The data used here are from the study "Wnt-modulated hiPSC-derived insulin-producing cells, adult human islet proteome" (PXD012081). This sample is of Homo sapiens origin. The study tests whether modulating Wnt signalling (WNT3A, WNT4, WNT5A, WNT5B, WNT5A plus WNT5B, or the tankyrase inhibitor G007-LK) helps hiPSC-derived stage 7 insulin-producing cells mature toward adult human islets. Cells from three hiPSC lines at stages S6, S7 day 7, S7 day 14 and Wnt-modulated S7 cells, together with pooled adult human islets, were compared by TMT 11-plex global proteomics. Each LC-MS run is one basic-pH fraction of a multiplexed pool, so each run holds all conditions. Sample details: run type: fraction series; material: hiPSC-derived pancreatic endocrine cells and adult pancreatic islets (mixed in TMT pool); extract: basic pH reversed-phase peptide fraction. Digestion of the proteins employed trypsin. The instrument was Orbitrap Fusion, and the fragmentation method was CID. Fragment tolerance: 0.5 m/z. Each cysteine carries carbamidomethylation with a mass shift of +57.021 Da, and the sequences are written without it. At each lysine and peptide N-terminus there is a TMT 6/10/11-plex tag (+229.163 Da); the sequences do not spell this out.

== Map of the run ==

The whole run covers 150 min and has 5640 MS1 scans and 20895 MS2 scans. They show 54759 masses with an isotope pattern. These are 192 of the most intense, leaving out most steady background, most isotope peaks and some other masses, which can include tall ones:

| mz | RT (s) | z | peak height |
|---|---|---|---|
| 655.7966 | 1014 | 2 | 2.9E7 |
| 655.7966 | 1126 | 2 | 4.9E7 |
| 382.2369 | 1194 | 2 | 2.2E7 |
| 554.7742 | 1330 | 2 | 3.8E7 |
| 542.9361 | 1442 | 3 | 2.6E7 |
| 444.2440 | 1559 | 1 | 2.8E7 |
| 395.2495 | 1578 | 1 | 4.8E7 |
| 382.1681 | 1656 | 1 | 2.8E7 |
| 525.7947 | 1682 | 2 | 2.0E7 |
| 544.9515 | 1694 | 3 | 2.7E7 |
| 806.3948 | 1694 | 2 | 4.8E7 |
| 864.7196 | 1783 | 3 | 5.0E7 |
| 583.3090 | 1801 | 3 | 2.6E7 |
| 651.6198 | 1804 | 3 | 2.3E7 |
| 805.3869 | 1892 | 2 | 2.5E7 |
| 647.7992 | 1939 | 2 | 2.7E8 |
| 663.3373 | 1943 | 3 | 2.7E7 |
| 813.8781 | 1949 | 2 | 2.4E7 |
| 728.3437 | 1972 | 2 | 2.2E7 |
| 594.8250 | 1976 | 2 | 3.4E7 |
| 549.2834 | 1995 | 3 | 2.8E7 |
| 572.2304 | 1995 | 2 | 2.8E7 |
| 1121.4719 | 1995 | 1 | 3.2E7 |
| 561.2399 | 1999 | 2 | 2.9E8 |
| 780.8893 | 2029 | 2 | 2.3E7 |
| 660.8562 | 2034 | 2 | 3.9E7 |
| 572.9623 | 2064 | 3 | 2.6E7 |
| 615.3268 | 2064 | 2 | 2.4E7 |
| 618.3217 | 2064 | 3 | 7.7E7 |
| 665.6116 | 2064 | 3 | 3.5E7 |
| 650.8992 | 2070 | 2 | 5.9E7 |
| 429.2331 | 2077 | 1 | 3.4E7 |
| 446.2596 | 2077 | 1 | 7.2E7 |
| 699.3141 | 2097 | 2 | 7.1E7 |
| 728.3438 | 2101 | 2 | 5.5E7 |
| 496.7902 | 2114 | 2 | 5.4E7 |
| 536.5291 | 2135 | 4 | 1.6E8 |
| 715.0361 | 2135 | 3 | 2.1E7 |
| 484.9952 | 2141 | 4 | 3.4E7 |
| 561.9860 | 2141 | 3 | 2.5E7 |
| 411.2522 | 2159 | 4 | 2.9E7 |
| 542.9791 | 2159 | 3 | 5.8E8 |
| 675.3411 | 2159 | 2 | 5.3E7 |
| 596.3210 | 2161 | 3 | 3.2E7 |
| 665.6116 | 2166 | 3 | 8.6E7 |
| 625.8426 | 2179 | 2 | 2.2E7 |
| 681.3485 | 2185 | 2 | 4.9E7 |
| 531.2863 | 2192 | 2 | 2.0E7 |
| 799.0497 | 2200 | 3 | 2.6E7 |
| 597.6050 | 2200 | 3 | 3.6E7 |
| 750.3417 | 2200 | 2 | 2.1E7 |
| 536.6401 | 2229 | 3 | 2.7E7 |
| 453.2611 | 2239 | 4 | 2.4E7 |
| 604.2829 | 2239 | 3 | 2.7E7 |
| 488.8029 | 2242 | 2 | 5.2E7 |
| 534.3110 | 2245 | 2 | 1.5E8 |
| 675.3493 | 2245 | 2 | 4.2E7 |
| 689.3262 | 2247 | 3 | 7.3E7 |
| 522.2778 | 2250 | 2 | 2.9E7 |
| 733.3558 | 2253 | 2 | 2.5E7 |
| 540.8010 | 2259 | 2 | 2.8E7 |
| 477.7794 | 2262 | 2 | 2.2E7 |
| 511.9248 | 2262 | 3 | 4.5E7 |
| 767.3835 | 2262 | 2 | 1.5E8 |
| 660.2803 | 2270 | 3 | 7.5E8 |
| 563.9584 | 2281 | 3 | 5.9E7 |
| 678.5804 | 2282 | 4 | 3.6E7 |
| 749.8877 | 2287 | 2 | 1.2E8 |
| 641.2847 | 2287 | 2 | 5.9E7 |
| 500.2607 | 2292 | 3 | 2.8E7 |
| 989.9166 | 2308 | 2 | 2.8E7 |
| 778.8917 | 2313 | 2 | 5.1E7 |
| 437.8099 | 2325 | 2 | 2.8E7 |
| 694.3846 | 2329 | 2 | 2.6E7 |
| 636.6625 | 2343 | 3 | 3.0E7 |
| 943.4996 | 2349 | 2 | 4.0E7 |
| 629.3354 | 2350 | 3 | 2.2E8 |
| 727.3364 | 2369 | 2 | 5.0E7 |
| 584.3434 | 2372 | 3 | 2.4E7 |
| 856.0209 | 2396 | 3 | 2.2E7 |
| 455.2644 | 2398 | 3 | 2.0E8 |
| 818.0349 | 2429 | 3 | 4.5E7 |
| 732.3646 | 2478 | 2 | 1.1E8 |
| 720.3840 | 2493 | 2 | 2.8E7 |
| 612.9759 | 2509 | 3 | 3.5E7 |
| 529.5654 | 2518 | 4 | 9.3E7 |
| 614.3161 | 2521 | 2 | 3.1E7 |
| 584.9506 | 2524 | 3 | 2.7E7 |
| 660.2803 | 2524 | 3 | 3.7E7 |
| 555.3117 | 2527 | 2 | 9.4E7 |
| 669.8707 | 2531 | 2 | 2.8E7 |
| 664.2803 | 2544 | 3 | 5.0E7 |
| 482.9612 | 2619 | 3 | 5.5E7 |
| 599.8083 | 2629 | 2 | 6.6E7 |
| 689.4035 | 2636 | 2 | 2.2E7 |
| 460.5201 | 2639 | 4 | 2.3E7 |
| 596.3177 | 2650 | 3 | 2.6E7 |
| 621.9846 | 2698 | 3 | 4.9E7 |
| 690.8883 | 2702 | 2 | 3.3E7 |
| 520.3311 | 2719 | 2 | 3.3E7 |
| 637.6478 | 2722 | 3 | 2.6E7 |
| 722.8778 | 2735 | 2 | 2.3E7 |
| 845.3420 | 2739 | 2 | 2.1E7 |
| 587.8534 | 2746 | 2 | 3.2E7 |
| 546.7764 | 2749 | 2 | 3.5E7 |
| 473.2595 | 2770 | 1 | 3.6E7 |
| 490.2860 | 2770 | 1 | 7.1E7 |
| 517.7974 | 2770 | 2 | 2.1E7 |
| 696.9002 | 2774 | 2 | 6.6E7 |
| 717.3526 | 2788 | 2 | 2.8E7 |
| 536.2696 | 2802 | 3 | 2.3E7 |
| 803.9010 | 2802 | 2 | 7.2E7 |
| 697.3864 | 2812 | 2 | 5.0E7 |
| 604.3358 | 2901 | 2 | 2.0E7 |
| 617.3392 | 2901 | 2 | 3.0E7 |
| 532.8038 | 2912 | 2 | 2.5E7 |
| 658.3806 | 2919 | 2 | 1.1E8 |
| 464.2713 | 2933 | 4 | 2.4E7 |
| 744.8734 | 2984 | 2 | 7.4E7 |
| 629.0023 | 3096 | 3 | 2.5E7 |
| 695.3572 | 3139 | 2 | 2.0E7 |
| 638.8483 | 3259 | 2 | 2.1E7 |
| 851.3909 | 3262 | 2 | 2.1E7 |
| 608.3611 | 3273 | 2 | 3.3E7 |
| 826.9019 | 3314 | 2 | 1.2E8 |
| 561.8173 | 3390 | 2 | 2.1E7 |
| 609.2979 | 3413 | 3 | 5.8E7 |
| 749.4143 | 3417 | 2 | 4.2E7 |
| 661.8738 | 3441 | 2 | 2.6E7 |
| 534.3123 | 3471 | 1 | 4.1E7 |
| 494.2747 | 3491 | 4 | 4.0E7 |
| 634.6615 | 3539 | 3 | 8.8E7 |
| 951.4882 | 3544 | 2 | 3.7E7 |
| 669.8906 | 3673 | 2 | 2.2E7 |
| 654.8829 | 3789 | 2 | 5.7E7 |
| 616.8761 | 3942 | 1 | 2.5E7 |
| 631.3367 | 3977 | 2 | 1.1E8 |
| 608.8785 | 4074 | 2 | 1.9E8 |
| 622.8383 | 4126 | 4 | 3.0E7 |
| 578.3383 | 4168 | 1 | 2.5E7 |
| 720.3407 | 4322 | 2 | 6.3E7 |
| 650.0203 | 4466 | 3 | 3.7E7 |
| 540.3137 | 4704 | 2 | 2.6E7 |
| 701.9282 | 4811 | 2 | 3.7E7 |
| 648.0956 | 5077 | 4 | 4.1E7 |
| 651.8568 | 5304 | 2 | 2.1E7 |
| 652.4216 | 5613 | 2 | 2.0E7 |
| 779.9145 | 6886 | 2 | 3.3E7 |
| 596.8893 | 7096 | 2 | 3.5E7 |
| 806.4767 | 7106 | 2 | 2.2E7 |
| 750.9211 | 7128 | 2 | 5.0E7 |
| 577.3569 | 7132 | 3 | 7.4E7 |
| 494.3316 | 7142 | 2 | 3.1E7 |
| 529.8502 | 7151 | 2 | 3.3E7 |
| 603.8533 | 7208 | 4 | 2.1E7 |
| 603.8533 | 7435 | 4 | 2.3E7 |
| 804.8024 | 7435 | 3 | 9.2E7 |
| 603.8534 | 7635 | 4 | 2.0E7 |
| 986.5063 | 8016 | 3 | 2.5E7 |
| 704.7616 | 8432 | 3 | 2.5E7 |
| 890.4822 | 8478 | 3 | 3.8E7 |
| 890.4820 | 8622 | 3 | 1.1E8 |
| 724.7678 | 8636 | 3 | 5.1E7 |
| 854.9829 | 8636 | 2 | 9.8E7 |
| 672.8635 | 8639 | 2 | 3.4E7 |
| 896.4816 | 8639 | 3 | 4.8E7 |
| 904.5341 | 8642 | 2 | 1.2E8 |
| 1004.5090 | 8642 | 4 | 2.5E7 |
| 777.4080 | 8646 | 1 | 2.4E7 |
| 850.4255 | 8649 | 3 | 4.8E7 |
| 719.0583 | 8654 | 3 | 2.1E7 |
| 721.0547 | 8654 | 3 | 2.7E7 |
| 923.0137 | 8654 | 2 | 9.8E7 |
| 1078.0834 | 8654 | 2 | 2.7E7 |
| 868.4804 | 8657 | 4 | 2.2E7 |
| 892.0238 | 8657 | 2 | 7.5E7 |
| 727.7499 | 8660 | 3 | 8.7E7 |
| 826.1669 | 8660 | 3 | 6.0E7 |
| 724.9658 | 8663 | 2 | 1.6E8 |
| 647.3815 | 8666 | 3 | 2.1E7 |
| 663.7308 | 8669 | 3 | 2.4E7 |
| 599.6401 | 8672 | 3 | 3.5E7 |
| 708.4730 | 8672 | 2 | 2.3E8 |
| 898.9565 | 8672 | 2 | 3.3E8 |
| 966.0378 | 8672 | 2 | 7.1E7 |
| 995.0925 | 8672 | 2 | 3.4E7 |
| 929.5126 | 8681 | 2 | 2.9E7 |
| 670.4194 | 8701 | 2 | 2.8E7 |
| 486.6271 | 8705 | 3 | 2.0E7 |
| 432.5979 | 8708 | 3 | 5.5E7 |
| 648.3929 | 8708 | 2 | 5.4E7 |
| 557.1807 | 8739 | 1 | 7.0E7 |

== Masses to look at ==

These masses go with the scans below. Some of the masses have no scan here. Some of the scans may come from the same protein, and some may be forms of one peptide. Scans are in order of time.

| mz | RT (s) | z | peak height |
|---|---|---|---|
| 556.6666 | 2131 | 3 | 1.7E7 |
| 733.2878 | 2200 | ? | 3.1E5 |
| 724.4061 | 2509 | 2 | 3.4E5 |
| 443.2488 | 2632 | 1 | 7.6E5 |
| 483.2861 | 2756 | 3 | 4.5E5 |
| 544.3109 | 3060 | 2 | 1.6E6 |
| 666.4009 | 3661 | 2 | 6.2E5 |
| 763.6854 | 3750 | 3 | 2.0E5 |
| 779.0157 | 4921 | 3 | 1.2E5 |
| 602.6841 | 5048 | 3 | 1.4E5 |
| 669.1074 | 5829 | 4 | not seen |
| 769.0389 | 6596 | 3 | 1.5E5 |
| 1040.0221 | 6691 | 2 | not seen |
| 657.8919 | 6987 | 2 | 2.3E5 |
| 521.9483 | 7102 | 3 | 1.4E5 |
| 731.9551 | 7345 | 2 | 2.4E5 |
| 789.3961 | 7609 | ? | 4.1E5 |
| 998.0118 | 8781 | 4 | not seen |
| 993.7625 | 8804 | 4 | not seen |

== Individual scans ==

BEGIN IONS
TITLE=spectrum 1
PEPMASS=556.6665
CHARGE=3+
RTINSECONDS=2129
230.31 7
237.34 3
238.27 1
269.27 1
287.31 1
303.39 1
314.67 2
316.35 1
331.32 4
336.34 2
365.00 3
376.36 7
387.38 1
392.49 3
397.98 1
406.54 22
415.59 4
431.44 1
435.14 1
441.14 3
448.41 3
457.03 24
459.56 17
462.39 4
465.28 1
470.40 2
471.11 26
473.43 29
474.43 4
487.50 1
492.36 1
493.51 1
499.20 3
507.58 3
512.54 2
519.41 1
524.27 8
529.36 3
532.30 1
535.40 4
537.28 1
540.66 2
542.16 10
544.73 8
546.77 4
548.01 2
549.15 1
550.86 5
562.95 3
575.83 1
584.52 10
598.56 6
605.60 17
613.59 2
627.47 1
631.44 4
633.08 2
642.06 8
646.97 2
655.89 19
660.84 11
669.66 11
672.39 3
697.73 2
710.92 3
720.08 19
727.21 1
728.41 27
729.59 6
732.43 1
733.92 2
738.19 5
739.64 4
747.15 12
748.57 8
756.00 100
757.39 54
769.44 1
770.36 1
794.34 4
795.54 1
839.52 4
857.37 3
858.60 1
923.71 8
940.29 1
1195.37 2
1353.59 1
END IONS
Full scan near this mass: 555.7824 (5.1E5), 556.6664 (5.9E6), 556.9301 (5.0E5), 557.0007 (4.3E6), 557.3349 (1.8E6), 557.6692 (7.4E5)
Peptide candidates: {"GPEANLEVRPK": 0.90}
Protein: Isoform 1C of Nuclear receptor subfamily 1 group I member 2 (NR1I2, O75469-3) (or a close relative)
Annotation: [(376.36, "y1"), (473.43, "y2"), (237.34, "y2²⁺"), (728.41, "y4"), (365.00, "y4²⁺"), (584.52, "b4"), (406.54, "b6²⁺"), (471.11, "b7²⁺"), (598.56, "b9²⁺"), (550.86, "parent-H2O³⁺"), (474.43, "y2+i"), (729.59, "y4+i")]

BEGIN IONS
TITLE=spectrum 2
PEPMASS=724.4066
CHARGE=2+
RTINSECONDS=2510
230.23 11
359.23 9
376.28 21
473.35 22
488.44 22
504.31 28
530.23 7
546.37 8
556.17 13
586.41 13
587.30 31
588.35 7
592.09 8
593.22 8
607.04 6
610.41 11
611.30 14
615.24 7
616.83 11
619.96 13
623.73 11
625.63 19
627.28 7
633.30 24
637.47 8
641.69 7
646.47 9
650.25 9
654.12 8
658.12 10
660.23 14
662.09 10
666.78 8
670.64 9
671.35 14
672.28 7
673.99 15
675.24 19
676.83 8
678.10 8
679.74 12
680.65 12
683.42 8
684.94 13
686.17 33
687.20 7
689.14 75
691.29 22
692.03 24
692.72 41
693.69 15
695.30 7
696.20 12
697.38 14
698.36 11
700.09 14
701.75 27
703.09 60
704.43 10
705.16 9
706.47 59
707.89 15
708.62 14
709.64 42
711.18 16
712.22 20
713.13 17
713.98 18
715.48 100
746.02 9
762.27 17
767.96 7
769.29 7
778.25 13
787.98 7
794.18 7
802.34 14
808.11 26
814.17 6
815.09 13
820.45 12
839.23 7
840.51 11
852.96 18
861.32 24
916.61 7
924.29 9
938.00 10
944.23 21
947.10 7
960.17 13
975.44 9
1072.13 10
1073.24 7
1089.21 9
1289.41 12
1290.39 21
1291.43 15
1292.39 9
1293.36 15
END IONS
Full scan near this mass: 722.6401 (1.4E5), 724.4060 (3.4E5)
Peptide candidates: {"EEVVEEGAK": 0.99}
Protein: Microtubule-associated protein 1A (MAP1A, P78559)
Annotation: [(376.28, "y1"), (504.31, "y3"), (633.30, "y4"), (762.27, "y5"), (861.32, "y6"), (359.23, "b1"), (587.30, "b3"), (686.17, "b4"), (944.23, "b6"), (615.24, "y4-H2O"), (715.48, "parent-H2O²⁺"), (588.35, "b3+i"), (687.20, "b4+i")]

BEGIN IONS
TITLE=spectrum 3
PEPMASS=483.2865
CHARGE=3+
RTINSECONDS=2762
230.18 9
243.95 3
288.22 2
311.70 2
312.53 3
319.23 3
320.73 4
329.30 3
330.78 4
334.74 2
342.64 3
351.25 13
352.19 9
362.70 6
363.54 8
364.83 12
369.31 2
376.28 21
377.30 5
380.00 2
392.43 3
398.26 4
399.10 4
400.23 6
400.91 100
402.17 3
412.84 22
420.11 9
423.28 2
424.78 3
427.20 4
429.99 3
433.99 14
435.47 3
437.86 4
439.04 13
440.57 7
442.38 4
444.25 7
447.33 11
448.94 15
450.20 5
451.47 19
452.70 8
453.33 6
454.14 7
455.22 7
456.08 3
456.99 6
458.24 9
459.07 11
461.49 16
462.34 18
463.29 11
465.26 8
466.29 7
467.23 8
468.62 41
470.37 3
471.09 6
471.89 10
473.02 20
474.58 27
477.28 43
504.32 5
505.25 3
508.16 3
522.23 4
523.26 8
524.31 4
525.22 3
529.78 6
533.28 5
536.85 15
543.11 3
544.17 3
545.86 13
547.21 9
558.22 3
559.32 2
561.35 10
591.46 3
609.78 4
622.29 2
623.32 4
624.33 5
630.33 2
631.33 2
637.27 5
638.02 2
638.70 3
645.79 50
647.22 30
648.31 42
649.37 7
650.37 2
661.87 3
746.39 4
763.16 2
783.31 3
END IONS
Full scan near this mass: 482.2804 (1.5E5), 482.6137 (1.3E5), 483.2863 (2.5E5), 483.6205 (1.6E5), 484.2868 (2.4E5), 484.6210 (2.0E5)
Peptide candidates: {"RLWDSGQK": 0.95}
Protein: Nucleus accumbens-associated protein 1 (NACC1, Q96RE7)
Annotation: [(376.28, "y1"), (504.32, "y2"), (561.35, "y3"), (648.31, "y4"), (400.91, "b4²⁺"), (473.02, "b6²⁺"), (536.85, "b7²⁺"), (477.28, "parent-H2O³⁺"), (377.30, "y1+i"), (649.37, "y4+i")]

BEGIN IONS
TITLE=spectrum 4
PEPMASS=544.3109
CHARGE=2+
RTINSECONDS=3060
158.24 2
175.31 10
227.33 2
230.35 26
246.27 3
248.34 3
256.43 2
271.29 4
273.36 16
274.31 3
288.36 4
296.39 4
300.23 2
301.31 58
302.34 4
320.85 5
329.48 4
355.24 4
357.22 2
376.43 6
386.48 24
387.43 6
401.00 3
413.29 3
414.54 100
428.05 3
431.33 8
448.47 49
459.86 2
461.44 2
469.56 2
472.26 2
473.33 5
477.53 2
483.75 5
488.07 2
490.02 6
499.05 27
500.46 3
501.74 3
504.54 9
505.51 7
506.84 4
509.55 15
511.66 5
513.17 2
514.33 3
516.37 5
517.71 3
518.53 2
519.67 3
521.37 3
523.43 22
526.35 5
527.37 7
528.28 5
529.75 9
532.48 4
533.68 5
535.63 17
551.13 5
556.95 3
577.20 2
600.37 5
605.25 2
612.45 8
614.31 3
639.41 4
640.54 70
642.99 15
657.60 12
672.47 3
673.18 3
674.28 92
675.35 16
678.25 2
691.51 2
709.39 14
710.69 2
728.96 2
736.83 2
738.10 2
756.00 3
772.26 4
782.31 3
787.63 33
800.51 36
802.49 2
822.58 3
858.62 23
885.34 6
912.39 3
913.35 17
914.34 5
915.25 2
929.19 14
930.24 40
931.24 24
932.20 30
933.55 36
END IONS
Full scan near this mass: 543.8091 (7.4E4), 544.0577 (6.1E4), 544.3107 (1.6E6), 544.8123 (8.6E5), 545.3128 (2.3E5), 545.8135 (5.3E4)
Peptide candidates: {"AIPECLR": 0.98}
Protein: Endoribonuclease Dicer (DICER1, Q9UPY3)
Annotation: [(175.31, "y1"), (288.36, "y2"), (448.47, "y3"), (674.28, "y5"), (787.63, "y6"), (301.31, "b1"), (414.54, "b2"), (640.54, "b4"), (800.51, "b5"), (271.29, "y2-NH3"), (431.33, "y3-NH3"), (273.36, "a1"), (386.48, "a2"), (535.63, "parent-H2O²⁺"), (675.35, "y5+i")]

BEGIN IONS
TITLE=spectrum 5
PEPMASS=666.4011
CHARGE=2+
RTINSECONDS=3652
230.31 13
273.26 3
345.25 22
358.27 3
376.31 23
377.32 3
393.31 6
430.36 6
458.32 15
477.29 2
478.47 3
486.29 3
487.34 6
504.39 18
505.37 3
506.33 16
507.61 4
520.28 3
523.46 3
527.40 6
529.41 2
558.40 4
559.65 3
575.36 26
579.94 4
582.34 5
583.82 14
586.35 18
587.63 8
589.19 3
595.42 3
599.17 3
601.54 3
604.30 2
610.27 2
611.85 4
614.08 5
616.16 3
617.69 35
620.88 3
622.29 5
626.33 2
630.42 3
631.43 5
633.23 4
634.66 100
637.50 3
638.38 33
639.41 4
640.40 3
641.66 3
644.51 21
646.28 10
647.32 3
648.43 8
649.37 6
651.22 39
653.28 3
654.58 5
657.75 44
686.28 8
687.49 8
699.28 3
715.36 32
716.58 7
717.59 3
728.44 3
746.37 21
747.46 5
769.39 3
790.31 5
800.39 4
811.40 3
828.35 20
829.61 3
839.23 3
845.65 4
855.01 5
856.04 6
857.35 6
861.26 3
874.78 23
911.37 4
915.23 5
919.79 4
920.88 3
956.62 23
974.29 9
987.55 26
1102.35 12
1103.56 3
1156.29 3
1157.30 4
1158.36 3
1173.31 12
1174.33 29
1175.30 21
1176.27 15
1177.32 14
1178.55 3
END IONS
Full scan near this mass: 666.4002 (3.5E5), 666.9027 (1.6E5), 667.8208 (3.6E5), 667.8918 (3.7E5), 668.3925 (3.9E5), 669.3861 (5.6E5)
Peptide candidates: {"DLQELQK": 0.99}
Protein: Lipid droplet assembly factor 1 (LDAF1, Q96B96)
Annotation: [(376.31, "y1"), (504.39, "y2"), (617.69, "y3"), (746.37, "y4"), (874.78, "y5"), (987.55, "y6"), (345.25, "b1"), (458.32, "b2"), (586.35, "b3"), (715.36, "b4"), (828.35, "b5"), (956.62, "b6"), (487.34, "y2-NH3"), (728.44, "y4-H2O"), (811.40, "b5-NH3"), (430.36, "a2"), (558.40, "a3"), (657.75, "parent-H2O²⁺"), (377.32, "y1+i"), (505.37, "y2+i"), (747.46, "y4+i")]

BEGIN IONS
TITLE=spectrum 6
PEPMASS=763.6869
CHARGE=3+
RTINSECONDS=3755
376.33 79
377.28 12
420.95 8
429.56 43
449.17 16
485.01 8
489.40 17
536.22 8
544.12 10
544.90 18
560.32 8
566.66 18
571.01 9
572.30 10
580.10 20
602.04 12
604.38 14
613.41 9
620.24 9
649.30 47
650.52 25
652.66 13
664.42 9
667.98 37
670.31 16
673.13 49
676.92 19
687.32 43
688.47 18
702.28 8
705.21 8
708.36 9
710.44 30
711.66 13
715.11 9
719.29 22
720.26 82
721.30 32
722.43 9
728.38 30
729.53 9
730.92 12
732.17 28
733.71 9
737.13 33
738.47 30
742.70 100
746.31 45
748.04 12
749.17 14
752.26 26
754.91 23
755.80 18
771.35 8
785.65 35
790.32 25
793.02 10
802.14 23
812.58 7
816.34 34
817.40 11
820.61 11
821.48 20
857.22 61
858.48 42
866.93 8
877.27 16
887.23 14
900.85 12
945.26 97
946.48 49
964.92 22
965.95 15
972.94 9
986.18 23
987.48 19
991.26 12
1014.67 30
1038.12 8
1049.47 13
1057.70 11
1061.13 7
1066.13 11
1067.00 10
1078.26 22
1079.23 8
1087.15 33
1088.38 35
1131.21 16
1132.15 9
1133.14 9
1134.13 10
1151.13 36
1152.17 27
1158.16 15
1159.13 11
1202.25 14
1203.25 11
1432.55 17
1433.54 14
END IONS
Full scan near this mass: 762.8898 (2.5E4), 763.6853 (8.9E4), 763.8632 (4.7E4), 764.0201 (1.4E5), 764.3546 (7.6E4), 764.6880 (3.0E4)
Peptide candidates: {"DNLDEEWATEHACQVSR": 0.99}
Protein: Protein odr-4 homolog (ODR4, Q5SWX8)
Annotation: [(489.40, "y4"), (649.30, "y5"), (720.26, "y6"), (857.22, "y7"), (986.18, "y8"), (673.13, "y11²⁺"), (737.13, "y12²⁺"), (802.14, "y13²⁺"), (972.94, "y16²⁺"), (572.30, "b3"), (687.32, "b4"), (816.34, "b5"), (945.26, "b6"), (602.04, "b8²⁺"), (1432.55, "b10"), (785.65, "b11²⁺"), (900.85, "b13²⁺"), (964.92, "b14²⁺"), (1014.67, "b15²⁺"), (702.28, "y6-H2O"), (544.12, "y9²⁺ or a3"), (688.47, "b4+i"), (721.30, "y6+i"), (817.40, "b5+i"), (1433.54, "b10+i")]

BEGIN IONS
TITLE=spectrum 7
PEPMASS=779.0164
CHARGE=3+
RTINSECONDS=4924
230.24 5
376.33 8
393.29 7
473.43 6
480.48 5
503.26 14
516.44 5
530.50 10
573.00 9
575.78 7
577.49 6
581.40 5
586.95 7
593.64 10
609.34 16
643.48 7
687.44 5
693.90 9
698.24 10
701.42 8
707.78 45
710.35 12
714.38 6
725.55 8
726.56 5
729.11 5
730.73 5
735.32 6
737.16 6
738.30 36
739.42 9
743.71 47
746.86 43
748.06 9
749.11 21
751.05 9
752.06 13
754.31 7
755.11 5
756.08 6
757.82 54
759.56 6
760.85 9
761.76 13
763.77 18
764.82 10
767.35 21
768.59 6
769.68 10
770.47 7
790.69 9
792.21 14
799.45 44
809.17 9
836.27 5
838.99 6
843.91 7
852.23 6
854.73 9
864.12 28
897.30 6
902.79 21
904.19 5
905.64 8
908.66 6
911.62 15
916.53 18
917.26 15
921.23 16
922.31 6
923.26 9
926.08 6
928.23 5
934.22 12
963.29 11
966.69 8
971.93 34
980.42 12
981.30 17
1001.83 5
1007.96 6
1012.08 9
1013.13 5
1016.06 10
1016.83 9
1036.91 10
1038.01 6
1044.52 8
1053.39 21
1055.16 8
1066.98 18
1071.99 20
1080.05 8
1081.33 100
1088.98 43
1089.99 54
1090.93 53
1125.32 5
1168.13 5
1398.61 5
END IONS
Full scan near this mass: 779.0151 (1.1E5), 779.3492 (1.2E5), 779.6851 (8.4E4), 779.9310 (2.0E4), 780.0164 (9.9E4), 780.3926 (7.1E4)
Peptide candidates: {"YSEEANNLIEECEQAER + a sodium ion in place of a proton (+21.982 Da) (site open)": 0.90}
Protein: ERO1-like protein alpha (ERO1A, Q96HE7)
Annotation: [(503.26, "y4"), (792.21, "y6"), (921.23, "y7"), (593.64, "y9²⁺"), (799.45, "y13²⁺"), (864.12, "y14²⁺"), (928.23, "y15²⁺"), (971.93, "y16²⁺"), (393.29, "b1"), (609.34, "b3"), (738.30, "b4"), (809.17, "b5"), (923.26, "b6"), (575.78, "b8²⁺"), (707.78, "b10²⁺"), (917.26, "b13²⁺"), (981.30, "b14²⁺"), (1081.33, "b16²⁺"), (710.35, "a4"), (739.42, "b4+i"), (922.31, "y7+i")]

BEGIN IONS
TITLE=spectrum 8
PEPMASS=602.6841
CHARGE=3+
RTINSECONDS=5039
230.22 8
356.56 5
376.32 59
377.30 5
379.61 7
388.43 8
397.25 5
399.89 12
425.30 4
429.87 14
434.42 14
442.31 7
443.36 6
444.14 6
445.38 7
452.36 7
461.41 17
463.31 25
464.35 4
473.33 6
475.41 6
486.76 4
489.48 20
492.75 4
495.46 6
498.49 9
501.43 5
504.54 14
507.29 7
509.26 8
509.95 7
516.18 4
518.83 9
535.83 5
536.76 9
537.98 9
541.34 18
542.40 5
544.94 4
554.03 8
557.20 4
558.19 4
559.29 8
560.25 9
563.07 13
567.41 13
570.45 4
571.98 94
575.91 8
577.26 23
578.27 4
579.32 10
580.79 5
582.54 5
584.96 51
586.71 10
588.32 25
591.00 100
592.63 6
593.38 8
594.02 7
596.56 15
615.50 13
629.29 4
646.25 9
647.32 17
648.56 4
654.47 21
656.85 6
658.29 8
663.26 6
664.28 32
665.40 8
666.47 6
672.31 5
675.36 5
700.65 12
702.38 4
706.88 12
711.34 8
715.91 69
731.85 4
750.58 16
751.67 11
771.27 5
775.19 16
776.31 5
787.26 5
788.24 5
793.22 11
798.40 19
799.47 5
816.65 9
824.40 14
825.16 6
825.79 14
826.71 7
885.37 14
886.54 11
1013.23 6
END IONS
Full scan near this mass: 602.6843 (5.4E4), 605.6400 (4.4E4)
Peptide candidates: {"LVVLGSSQESNSK": 0.99}
Protein: Tetratricopeptide repeat protein 28 (TTC28, Q96AY4)
Annotation: [(376.32, "y1"), (463.31, "y2"), (577.26, "y3"), (664.28, "y4"), (793.22, "y5"), (461.41, "y6²⁺"), (442.31, "b2"), (541.34, "b3"), (654.47, "b4"), (711.34, "b5"), (798.40, "b6"), (399.89, "b6²⁺"), (885.37, "b7"), (571.98, "b9²⁺"), (615.50, "b10²⁺"), (715.91, "b12²⁺"), (559.29, "y3-H2O"), (560.25, "y3-NH3"), (646.25, "y4-H2O"), (647.32, "y4-NH3"), (434.42, "b7-H2O²⁺"), (498.49, "b8-H2O²⁺"), (706.88, "b12-H2O²⁺"), (377.30, "y1+i"), (464.35, "y2+i"), (542.40, "b3+i"), (578.27, "y3+i"), (665.40, "y4+i"), (799.47, "b6+i")]

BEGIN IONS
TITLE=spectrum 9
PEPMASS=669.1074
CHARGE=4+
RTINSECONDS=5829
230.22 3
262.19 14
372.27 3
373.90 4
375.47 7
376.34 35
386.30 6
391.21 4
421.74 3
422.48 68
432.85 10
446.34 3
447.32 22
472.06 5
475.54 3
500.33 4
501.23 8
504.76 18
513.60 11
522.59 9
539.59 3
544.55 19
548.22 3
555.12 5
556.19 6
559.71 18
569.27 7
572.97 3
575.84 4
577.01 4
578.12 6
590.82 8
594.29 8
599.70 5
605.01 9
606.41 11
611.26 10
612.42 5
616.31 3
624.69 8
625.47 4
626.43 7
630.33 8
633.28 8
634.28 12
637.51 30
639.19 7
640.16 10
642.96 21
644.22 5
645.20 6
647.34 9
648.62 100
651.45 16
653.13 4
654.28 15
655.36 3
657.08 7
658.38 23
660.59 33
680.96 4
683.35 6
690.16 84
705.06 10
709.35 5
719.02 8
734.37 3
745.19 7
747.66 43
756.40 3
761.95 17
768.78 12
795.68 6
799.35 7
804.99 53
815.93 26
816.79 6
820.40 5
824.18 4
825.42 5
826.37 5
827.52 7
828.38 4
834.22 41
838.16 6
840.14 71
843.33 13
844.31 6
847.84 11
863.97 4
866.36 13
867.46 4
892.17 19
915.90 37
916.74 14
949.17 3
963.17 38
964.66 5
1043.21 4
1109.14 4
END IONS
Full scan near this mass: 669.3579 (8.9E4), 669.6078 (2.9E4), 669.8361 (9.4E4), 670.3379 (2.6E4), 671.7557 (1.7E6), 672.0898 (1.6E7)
Peptide candidates: {"LRGTADVTHDLQEMKEESR": 0.99}
Protein: Solute carrier family 2, facilitated glucose transporter member 1 (SLC2A1, P11166)
Annotation: [(262.19, "y2"), (391.21, "y3"), (504.76, "y6²⁺"), (633.28, "y8²⁺"), (690.16, "y9²⁺"), (747.66, "y10²⁺"), (815.93, "y11²⁺"), (544.55, "y11³⁺"), (866.36, "y12²⁺"), (915.90, "y13²⁺"), (611.26, "y13³⁺"), (843.33, "b6"), (422.48, "b6²⁺"), (522.59, "b8²⁺"), (590.82, "b9²⁺"), (648.62, "b10²⁺"), (432.85, "b10³⁺"), (705.06, "b11²⁺"), (768.78, "b12²⁺"), (719.02, "b15³⁺"), (761.95, "b16³⁺"), (804.99, "b17³⁺"), (844.31, "b6+i")]

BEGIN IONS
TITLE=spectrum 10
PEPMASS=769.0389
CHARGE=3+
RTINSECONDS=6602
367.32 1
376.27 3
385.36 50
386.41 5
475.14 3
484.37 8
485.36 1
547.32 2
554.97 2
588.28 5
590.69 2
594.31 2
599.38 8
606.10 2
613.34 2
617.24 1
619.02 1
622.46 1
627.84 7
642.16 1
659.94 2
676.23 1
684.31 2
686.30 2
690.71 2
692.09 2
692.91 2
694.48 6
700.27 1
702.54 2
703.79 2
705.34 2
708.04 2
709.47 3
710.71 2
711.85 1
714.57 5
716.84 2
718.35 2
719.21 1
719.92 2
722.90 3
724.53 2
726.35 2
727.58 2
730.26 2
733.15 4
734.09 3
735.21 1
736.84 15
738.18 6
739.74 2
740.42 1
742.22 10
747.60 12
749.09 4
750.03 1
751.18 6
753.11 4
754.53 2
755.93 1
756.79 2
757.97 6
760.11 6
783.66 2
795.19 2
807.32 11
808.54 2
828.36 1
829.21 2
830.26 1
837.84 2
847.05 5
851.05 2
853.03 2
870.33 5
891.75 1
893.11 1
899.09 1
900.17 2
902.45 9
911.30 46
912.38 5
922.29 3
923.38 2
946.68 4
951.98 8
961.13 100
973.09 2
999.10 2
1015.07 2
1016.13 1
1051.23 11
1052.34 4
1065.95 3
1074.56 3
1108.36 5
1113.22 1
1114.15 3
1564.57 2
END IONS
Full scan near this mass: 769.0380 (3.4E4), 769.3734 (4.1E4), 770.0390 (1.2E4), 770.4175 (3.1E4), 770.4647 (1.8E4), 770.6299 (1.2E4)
Peptide candidates: {"ESTFLDEGPDDEQEVPLR": 0.99}
Protein: Microtubule-associated protein 1A (MAP1A, P78559)
Annotation: [(385.36, "y3"), (484.37, "y4"), (613.34, "y5"), (870.33, "y7"), (599.38, "y10²⁺"), (627.84, "y11²⁺"), (807.32, "b5"), (922.29, "b6"), (1051.23, "b7"), (1108.36, "b8"), (847.05, "b13²⁺"), (911.30, "b14²⁺"), (961.13, "b15²⁺"), (1065.95, "b17²⁺"), (837.84, "b13-H2O²⁺"), (902.45, "b14-H2O²⁺"), (951.98, "b15-H2O²⁺"), (386.41, "y3+i"), (485.36, "y4+i"), (923.38, "b6+i"), (1052.34, "b7+i")]

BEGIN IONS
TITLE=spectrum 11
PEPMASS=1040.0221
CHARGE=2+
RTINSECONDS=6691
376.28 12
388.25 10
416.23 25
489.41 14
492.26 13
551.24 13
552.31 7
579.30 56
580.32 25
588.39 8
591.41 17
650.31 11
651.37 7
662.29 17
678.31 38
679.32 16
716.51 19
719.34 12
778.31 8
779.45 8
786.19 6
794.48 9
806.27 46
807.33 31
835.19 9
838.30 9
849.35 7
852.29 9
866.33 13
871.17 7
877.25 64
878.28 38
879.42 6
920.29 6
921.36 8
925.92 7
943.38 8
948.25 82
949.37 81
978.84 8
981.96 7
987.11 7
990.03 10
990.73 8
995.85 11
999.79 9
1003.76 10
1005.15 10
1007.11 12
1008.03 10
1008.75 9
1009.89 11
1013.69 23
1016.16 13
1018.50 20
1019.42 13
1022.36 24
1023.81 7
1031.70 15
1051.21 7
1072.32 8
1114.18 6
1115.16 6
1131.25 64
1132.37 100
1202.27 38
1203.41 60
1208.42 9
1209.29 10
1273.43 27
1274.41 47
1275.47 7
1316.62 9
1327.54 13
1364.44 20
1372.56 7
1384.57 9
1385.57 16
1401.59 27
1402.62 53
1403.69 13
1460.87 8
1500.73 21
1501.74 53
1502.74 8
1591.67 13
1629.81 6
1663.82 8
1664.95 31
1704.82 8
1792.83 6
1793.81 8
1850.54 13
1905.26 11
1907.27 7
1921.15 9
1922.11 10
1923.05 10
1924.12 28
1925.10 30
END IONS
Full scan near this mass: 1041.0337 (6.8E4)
Peptide candidates: {"GEYVQAAPYYEQYLR": 0.99}
Protein: Tetratricopeptide repeat protein 28 (TTC28, Q96AY4)
Annotation: [(871.17, "y6"), (1131.25, "y8"), (1202.27, "y9"), (1273.43, "y10"), (1401.59, "y11"), (1663.82, "y13"), (1792.83, "y14"), (416.23, "b2"), (678.31, "b4"), (806.27, "b5"), (877.25, "b6"), (948.25, "b7"), (1208.42, "b9"), (1384.57, "y11-NH3"), (388.25, "a2"), (551.24, "a3"), (650.31, "a4"), (778.31, "a5"), (849.35, "a6"), (920.29, "a7"), (579.30, "y4 or b3"), (1500.73, "y12 or b11"), (679.32, "b4+i"), (807.33, "b5+i"), (878.28, "b6+i"), (1793.81, "y14+i")]

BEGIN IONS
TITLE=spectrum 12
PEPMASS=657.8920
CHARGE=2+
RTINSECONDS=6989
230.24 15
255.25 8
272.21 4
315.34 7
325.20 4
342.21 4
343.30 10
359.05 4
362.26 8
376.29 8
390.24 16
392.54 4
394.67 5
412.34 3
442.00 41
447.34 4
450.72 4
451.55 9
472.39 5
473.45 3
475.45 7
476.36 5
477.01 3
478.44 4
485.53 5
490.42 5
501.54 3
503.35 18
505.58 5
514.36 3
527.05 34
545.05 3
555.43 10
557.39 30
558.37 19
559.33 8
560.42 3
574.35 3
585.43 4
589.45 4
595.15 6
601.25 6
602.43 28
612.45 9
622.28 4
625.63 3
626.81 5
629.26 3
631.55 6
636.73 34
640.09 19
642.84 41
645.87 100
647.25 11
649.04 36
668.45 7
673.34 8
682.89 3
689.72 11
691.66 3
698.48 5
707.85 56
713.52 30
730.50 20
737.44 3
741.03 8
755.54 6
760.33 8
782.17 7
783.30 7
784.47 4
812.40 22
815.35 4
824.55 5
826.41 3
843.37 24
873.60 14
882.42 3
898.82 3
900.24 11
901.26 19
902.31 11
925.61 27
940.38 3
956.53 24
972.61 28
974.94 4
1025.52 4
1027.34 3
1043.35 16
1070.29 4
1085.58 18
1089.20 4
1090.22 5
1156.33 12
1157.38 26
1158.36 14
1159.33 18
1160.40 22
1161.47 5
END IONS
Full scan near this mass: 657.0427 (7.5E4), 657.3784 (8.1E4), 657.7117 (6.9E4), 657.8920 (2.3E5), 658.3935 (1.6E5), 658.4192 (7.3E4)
Peptide candidates: {"CLVAGLLSPR": 0.99}
Protein: Protein ELYS (AHCTF1, Q8WYP5)
Annotation: [(272.21, "y2"), (472.39, "y4"), (585.43, "y5"), (713.52, "y7"), (925.61, "y9"), (390.24, "b1"), (503.35, "b2"), (602.43, "b3"), (673.34, "b4"), (730.50, "b5"), (956.53, "b7"), (255.25, "y2-NH3"), (342.21, "y3-NH3"), (362.26, "a1"), (574.35, "a3"), (649.04, "parent-H2O²⁺")]

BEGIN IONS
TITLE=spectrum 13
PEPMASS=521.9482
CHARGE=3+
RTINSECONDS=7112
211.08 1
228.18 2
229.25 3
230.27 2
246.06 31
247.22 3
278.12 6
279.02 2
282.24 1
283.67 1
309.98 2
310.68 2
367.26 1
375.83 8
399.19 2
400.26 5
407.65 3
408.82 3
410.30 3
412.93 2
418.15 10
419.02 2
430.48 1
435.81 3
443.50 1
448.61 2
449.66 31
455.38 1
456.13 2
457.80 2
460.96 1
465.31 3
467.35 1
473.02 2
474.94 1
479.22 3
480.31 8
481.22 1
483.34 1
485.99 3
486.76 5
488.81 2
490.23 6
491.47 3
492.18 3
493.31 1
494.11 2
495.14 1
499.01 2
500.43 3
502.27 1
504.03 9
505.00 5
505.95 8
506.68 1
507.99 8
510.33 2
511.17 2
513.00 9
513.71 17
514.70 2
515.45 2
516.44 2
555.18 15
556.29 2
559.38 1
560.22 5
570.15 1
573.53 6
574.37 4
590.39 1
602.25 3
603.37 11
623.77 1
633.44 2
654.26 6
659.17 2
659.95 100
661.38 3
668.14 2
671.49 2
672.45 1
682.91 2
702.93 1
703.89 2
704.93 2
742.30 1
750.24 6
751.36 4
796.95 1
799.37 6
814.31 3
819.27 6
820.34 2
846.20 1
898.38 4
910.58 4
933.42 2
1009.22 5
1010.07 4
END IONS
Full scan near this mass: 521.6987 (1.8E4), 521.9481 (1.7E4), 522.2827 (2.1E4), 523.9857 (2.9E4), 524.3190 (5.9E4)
Peptide candidates: {"FLLFCVHGDAR": 0.99}
Protein: Serine/threonine-protein kinase MARK1 (MARK1, Q9P0L2)
Annotation: [(246.06, "y2"), (418.15, "y4"), (555.18, "y5"), (278.12, "y5²⁺"), (654.26, "y6"), (814.31, "y7"), (407.65, "y7²⁺"), (490.23, "b2"), (603.37, "b3"), (602.25, "b8²⁺"), (659.95, "b9²⁺"), (419.02, "y4+i"), (556.29, "y5+i")]

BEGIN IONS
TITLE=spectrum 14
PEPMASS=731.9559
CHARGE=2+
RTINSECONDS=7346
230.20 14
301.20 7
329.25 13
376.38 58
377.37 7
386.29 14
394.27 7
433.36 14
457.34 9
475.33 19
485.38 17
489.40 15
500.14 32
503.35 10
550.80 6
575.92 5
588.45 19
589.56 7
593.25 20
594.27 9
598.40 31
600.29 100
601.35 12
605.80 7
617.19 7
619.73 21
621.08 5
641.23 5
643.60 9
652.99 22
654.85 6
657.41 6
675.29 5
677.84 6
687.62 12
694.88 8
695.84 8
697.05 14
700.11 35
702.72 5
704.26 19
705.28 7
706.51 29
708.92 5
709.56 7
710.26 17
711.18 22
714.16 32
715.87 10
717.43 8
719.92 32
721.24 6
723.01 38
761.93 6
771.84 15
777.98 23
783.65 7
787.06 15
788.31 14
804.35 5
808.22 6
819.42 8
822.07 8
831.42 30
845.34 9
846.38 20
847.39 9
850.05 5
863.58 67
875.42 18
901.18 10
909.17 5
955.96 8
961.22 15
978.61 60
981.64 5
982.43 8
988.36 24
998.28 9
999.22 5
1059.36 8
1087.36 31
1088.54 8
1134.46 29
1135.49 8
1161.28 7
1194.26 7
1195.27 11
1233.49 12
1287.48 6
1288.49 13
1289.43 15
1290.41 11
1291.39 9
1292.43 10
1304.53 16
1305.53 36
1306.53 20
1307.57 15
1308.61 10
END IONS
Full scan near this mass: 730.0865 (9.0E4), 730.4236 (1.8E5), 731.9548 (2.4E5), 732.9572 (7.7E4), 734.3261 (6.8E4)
Peptide candidates: {"VGVDQFLVK": 0.99}
Protein: Elongation factor 2 (EEF2, P13639)
Annotation: [(376.38, "y1"), (475.33, "y2"), (588.45, "y3"), (863.58, "y5"), (978.61, "y6"), (1134.46, "y8"), (329.25, "b1"), (386.29, "b2"), (485.38, "b3"), (600.29, "b4"), (875.42, "b6"), (988.36, "b7"), (1087.36, "b8"), (710.26, "b5-H2O"), (301.20, "a1"), (457.34, "a3 or y2-H2O"), (723.01, "parent-H2O²⁺"), (377.37, "y1+i"), (589.56, "y3+i"), (601.35, "b4+i"), (1088.54, "b8+i"), (1135.49, "y8+i")]

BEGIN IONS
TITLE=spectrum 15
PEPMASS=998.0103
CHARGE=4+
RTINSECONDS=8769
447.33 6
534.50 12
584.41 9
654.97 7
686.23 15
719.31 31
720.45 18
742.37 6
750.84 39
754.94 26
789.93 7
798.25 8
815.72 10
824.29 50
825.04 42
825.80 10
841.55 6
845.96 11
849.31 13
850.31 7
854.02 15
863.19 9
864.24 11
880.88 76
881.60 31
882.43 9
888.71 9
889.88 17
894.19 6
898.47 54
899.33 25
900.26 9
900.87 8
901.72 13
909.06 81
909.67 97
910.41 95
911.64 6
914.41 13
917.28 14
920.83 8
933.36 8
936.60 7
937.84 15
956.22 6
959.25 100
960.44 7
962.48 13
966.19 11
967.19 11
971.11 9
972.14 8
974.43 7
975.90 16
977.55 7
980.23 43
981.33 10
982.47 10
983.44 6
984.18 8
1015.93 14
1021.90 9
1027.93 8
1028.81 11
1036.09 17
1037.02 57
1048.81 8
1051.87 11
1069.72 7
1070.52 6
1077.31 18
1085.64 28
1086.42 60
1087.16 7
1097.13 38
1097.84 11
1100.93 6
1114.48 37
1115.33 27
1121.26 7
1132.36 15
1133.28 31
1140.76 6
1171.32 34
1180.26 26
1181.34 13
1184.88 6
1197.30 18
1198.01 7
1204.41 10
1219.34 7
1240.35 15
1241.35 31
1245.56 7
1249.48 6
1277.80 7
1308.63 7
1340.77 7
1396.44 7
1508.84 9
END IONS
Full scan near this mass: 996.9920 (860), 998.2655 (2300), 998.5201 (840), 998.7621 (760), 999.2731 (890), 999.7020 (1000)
Peptide candidates: {"FQSSAVM[Oxidation]ALQEASEAYLVGLFEDTNLCAIHAK via the M+1 peak": 0.85, "other": 0.15}
Protein: Histone H3.2 (H3C15, Q71DI3)
Annotation: [(447.33, "y2"), (584.41, "y3"), (880.88, "y13²⁺"), (909.67, "y14²⁺"), (959.25, "y15²⁺"), (1015.93, "y16²⁺"), (1097.13, "y17²⁺"), (1197.30, "y19²⁺"), (1340.77, "y22²⁺"), (849.31, "b6"), (1308.63, "b10"), (1508.84, "b12"), (980.23, "b16²⁺"), (1086.42, "b18²⁺"), (1114.48, "b19²⁺"), (1171.32, "b20²⁺"), (910.41, "y6-H2O"), (971.11, "b16-H2O²⁺"), (850.31, "b6+i")]

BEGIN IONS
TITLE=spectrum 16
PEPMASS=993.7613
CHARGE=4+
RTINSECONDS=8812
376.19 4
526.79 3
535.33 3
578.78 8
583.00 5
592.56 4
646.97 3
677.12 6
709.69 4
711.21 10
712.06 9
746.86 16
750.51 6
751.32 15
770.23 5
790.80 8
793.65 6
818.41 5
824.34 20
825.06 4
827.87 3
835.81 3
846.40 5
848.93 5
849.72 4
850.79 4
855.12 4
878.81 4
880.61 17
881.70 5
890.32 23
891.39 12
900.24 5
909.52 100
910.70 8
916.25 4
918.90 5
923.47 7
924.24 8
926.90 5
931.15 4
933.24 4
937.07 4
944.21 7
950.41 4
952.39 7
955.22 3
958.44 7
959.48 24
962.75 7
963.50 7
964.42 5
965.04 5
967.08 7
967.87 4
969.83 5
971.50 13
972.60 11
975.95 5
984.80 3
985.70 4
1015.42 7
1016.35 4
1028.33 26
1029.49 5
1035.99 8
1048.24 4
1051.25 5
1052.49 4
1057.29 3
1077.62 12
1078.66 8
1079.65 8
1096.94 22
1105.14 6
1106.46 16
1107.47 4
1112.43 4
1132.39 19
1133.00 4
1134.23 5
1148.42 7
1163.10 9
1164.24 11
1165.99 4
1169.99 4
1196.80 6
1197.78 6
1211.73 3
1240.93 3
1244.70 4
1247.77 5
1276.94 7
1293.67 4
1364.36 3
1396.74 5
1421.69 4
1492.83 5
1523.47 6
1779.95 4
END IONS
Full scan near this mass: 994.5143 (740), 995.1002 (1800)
Peptide candidates: {"FQSSAVMALQEASEAYLVGLFEDTNLCAIHAK": 0.99}
Protein: Histone H3.2 (H3C15, Q71DI3)
Annotation: [(376.19, "y1"), (578.78, "y8²⁺"), (824.34, "y12²⁺"), (909.52, "y14²⁺"), (959.48, "y15²⁺"), (1096.94, "y17²⁺"), (1132.39, "y18²⁺"), (1421.69, "b11"), (1492.83, "b12"), (746.86, "b12²⁺"), (1779.95, "b15"), (1028.33, "b17²⁺"), (1106.46, "b19²⁺"), (1163.10, "b20²⁺"), (1035.99, "y26-H2O³⁺"), (751.32, "y11²⁺ or y5-NH3")]

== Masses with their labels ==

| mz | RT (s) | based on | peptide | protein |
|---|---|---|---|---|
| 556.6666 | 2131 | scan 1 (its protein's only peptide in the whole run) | GPEANLEVRPK | NR1I2 (or a close relative) (rests on one peptide) |
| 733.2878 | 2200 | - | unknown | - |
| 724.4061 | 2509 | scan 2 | EEVVEEGAK | MAP1A |
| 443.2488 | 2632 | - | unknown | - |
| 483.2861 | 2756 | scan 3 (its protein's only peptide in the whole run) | RLWDSGQK | NACC1 (rests on one peptide) |
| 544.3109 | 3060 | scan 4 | AIPECLR | DICER1 |
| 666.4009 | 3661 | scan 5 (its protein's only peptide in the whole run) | DLQELQK | LDAF1 (rests on one peptide) |
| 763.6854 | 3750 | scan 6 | DNLDEEWATEHACQVSR | ODR4 |
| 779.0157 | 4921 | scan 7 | YSEEANNLIEECEQAER plus a sodium ion in place of a proton (+21.982 Da), site not determined | ERO1A |
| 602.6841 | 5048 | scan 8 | LVVLGSSQESNSK | TTC28 |
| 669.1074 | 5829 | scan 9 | LRGTADVTHDLQEMKEESR | SLC2A1 |
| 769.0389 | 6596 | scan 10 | ESTFLDEGPDDEQEVPLR | MAP1A |
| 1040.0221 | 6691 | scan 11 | GEYVQAAPYYEQYLR | TTC28 |
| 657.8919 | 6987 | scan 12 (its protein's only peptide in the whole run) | CLVAGLLSPR | AHCTF1 (rests on one peptide) |
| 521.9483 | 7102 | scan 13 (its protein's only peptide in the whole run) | FLLFCVHGDAR | MARK1 (rests on one peptide) |
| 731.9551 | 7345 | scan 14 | VGVDQFLVK | EEF2 |
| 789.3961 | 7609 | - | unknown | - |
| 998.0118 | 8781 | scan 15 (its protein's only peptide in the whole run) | FQSSAVM[Oxidation]ALQEASEAYLVGLFEDTNLCAIHAK via the M+1 peak | H3C15 (rests on one peptide) |
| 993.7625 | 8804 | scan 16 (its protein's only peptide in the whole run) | FQSSAVMALQEASEAYLVGLFEDTNLCAIHAK | H3C15 (rests on one peptide) |

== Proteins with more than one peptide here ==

- Scans 2 and 10: 2 peptides of Microtubule-associated protein 1A (MAP1A, P78559). These scans cover residues 338-346 and 1726-1743 of its 2803 residues.
- Scans 8 and 11: 2 peptides of Tetratricopeptide repeat protein 28 (TTC28, Q96AY4). These scans cover residues 608-622 and 1620-1632 of its 2481 residues.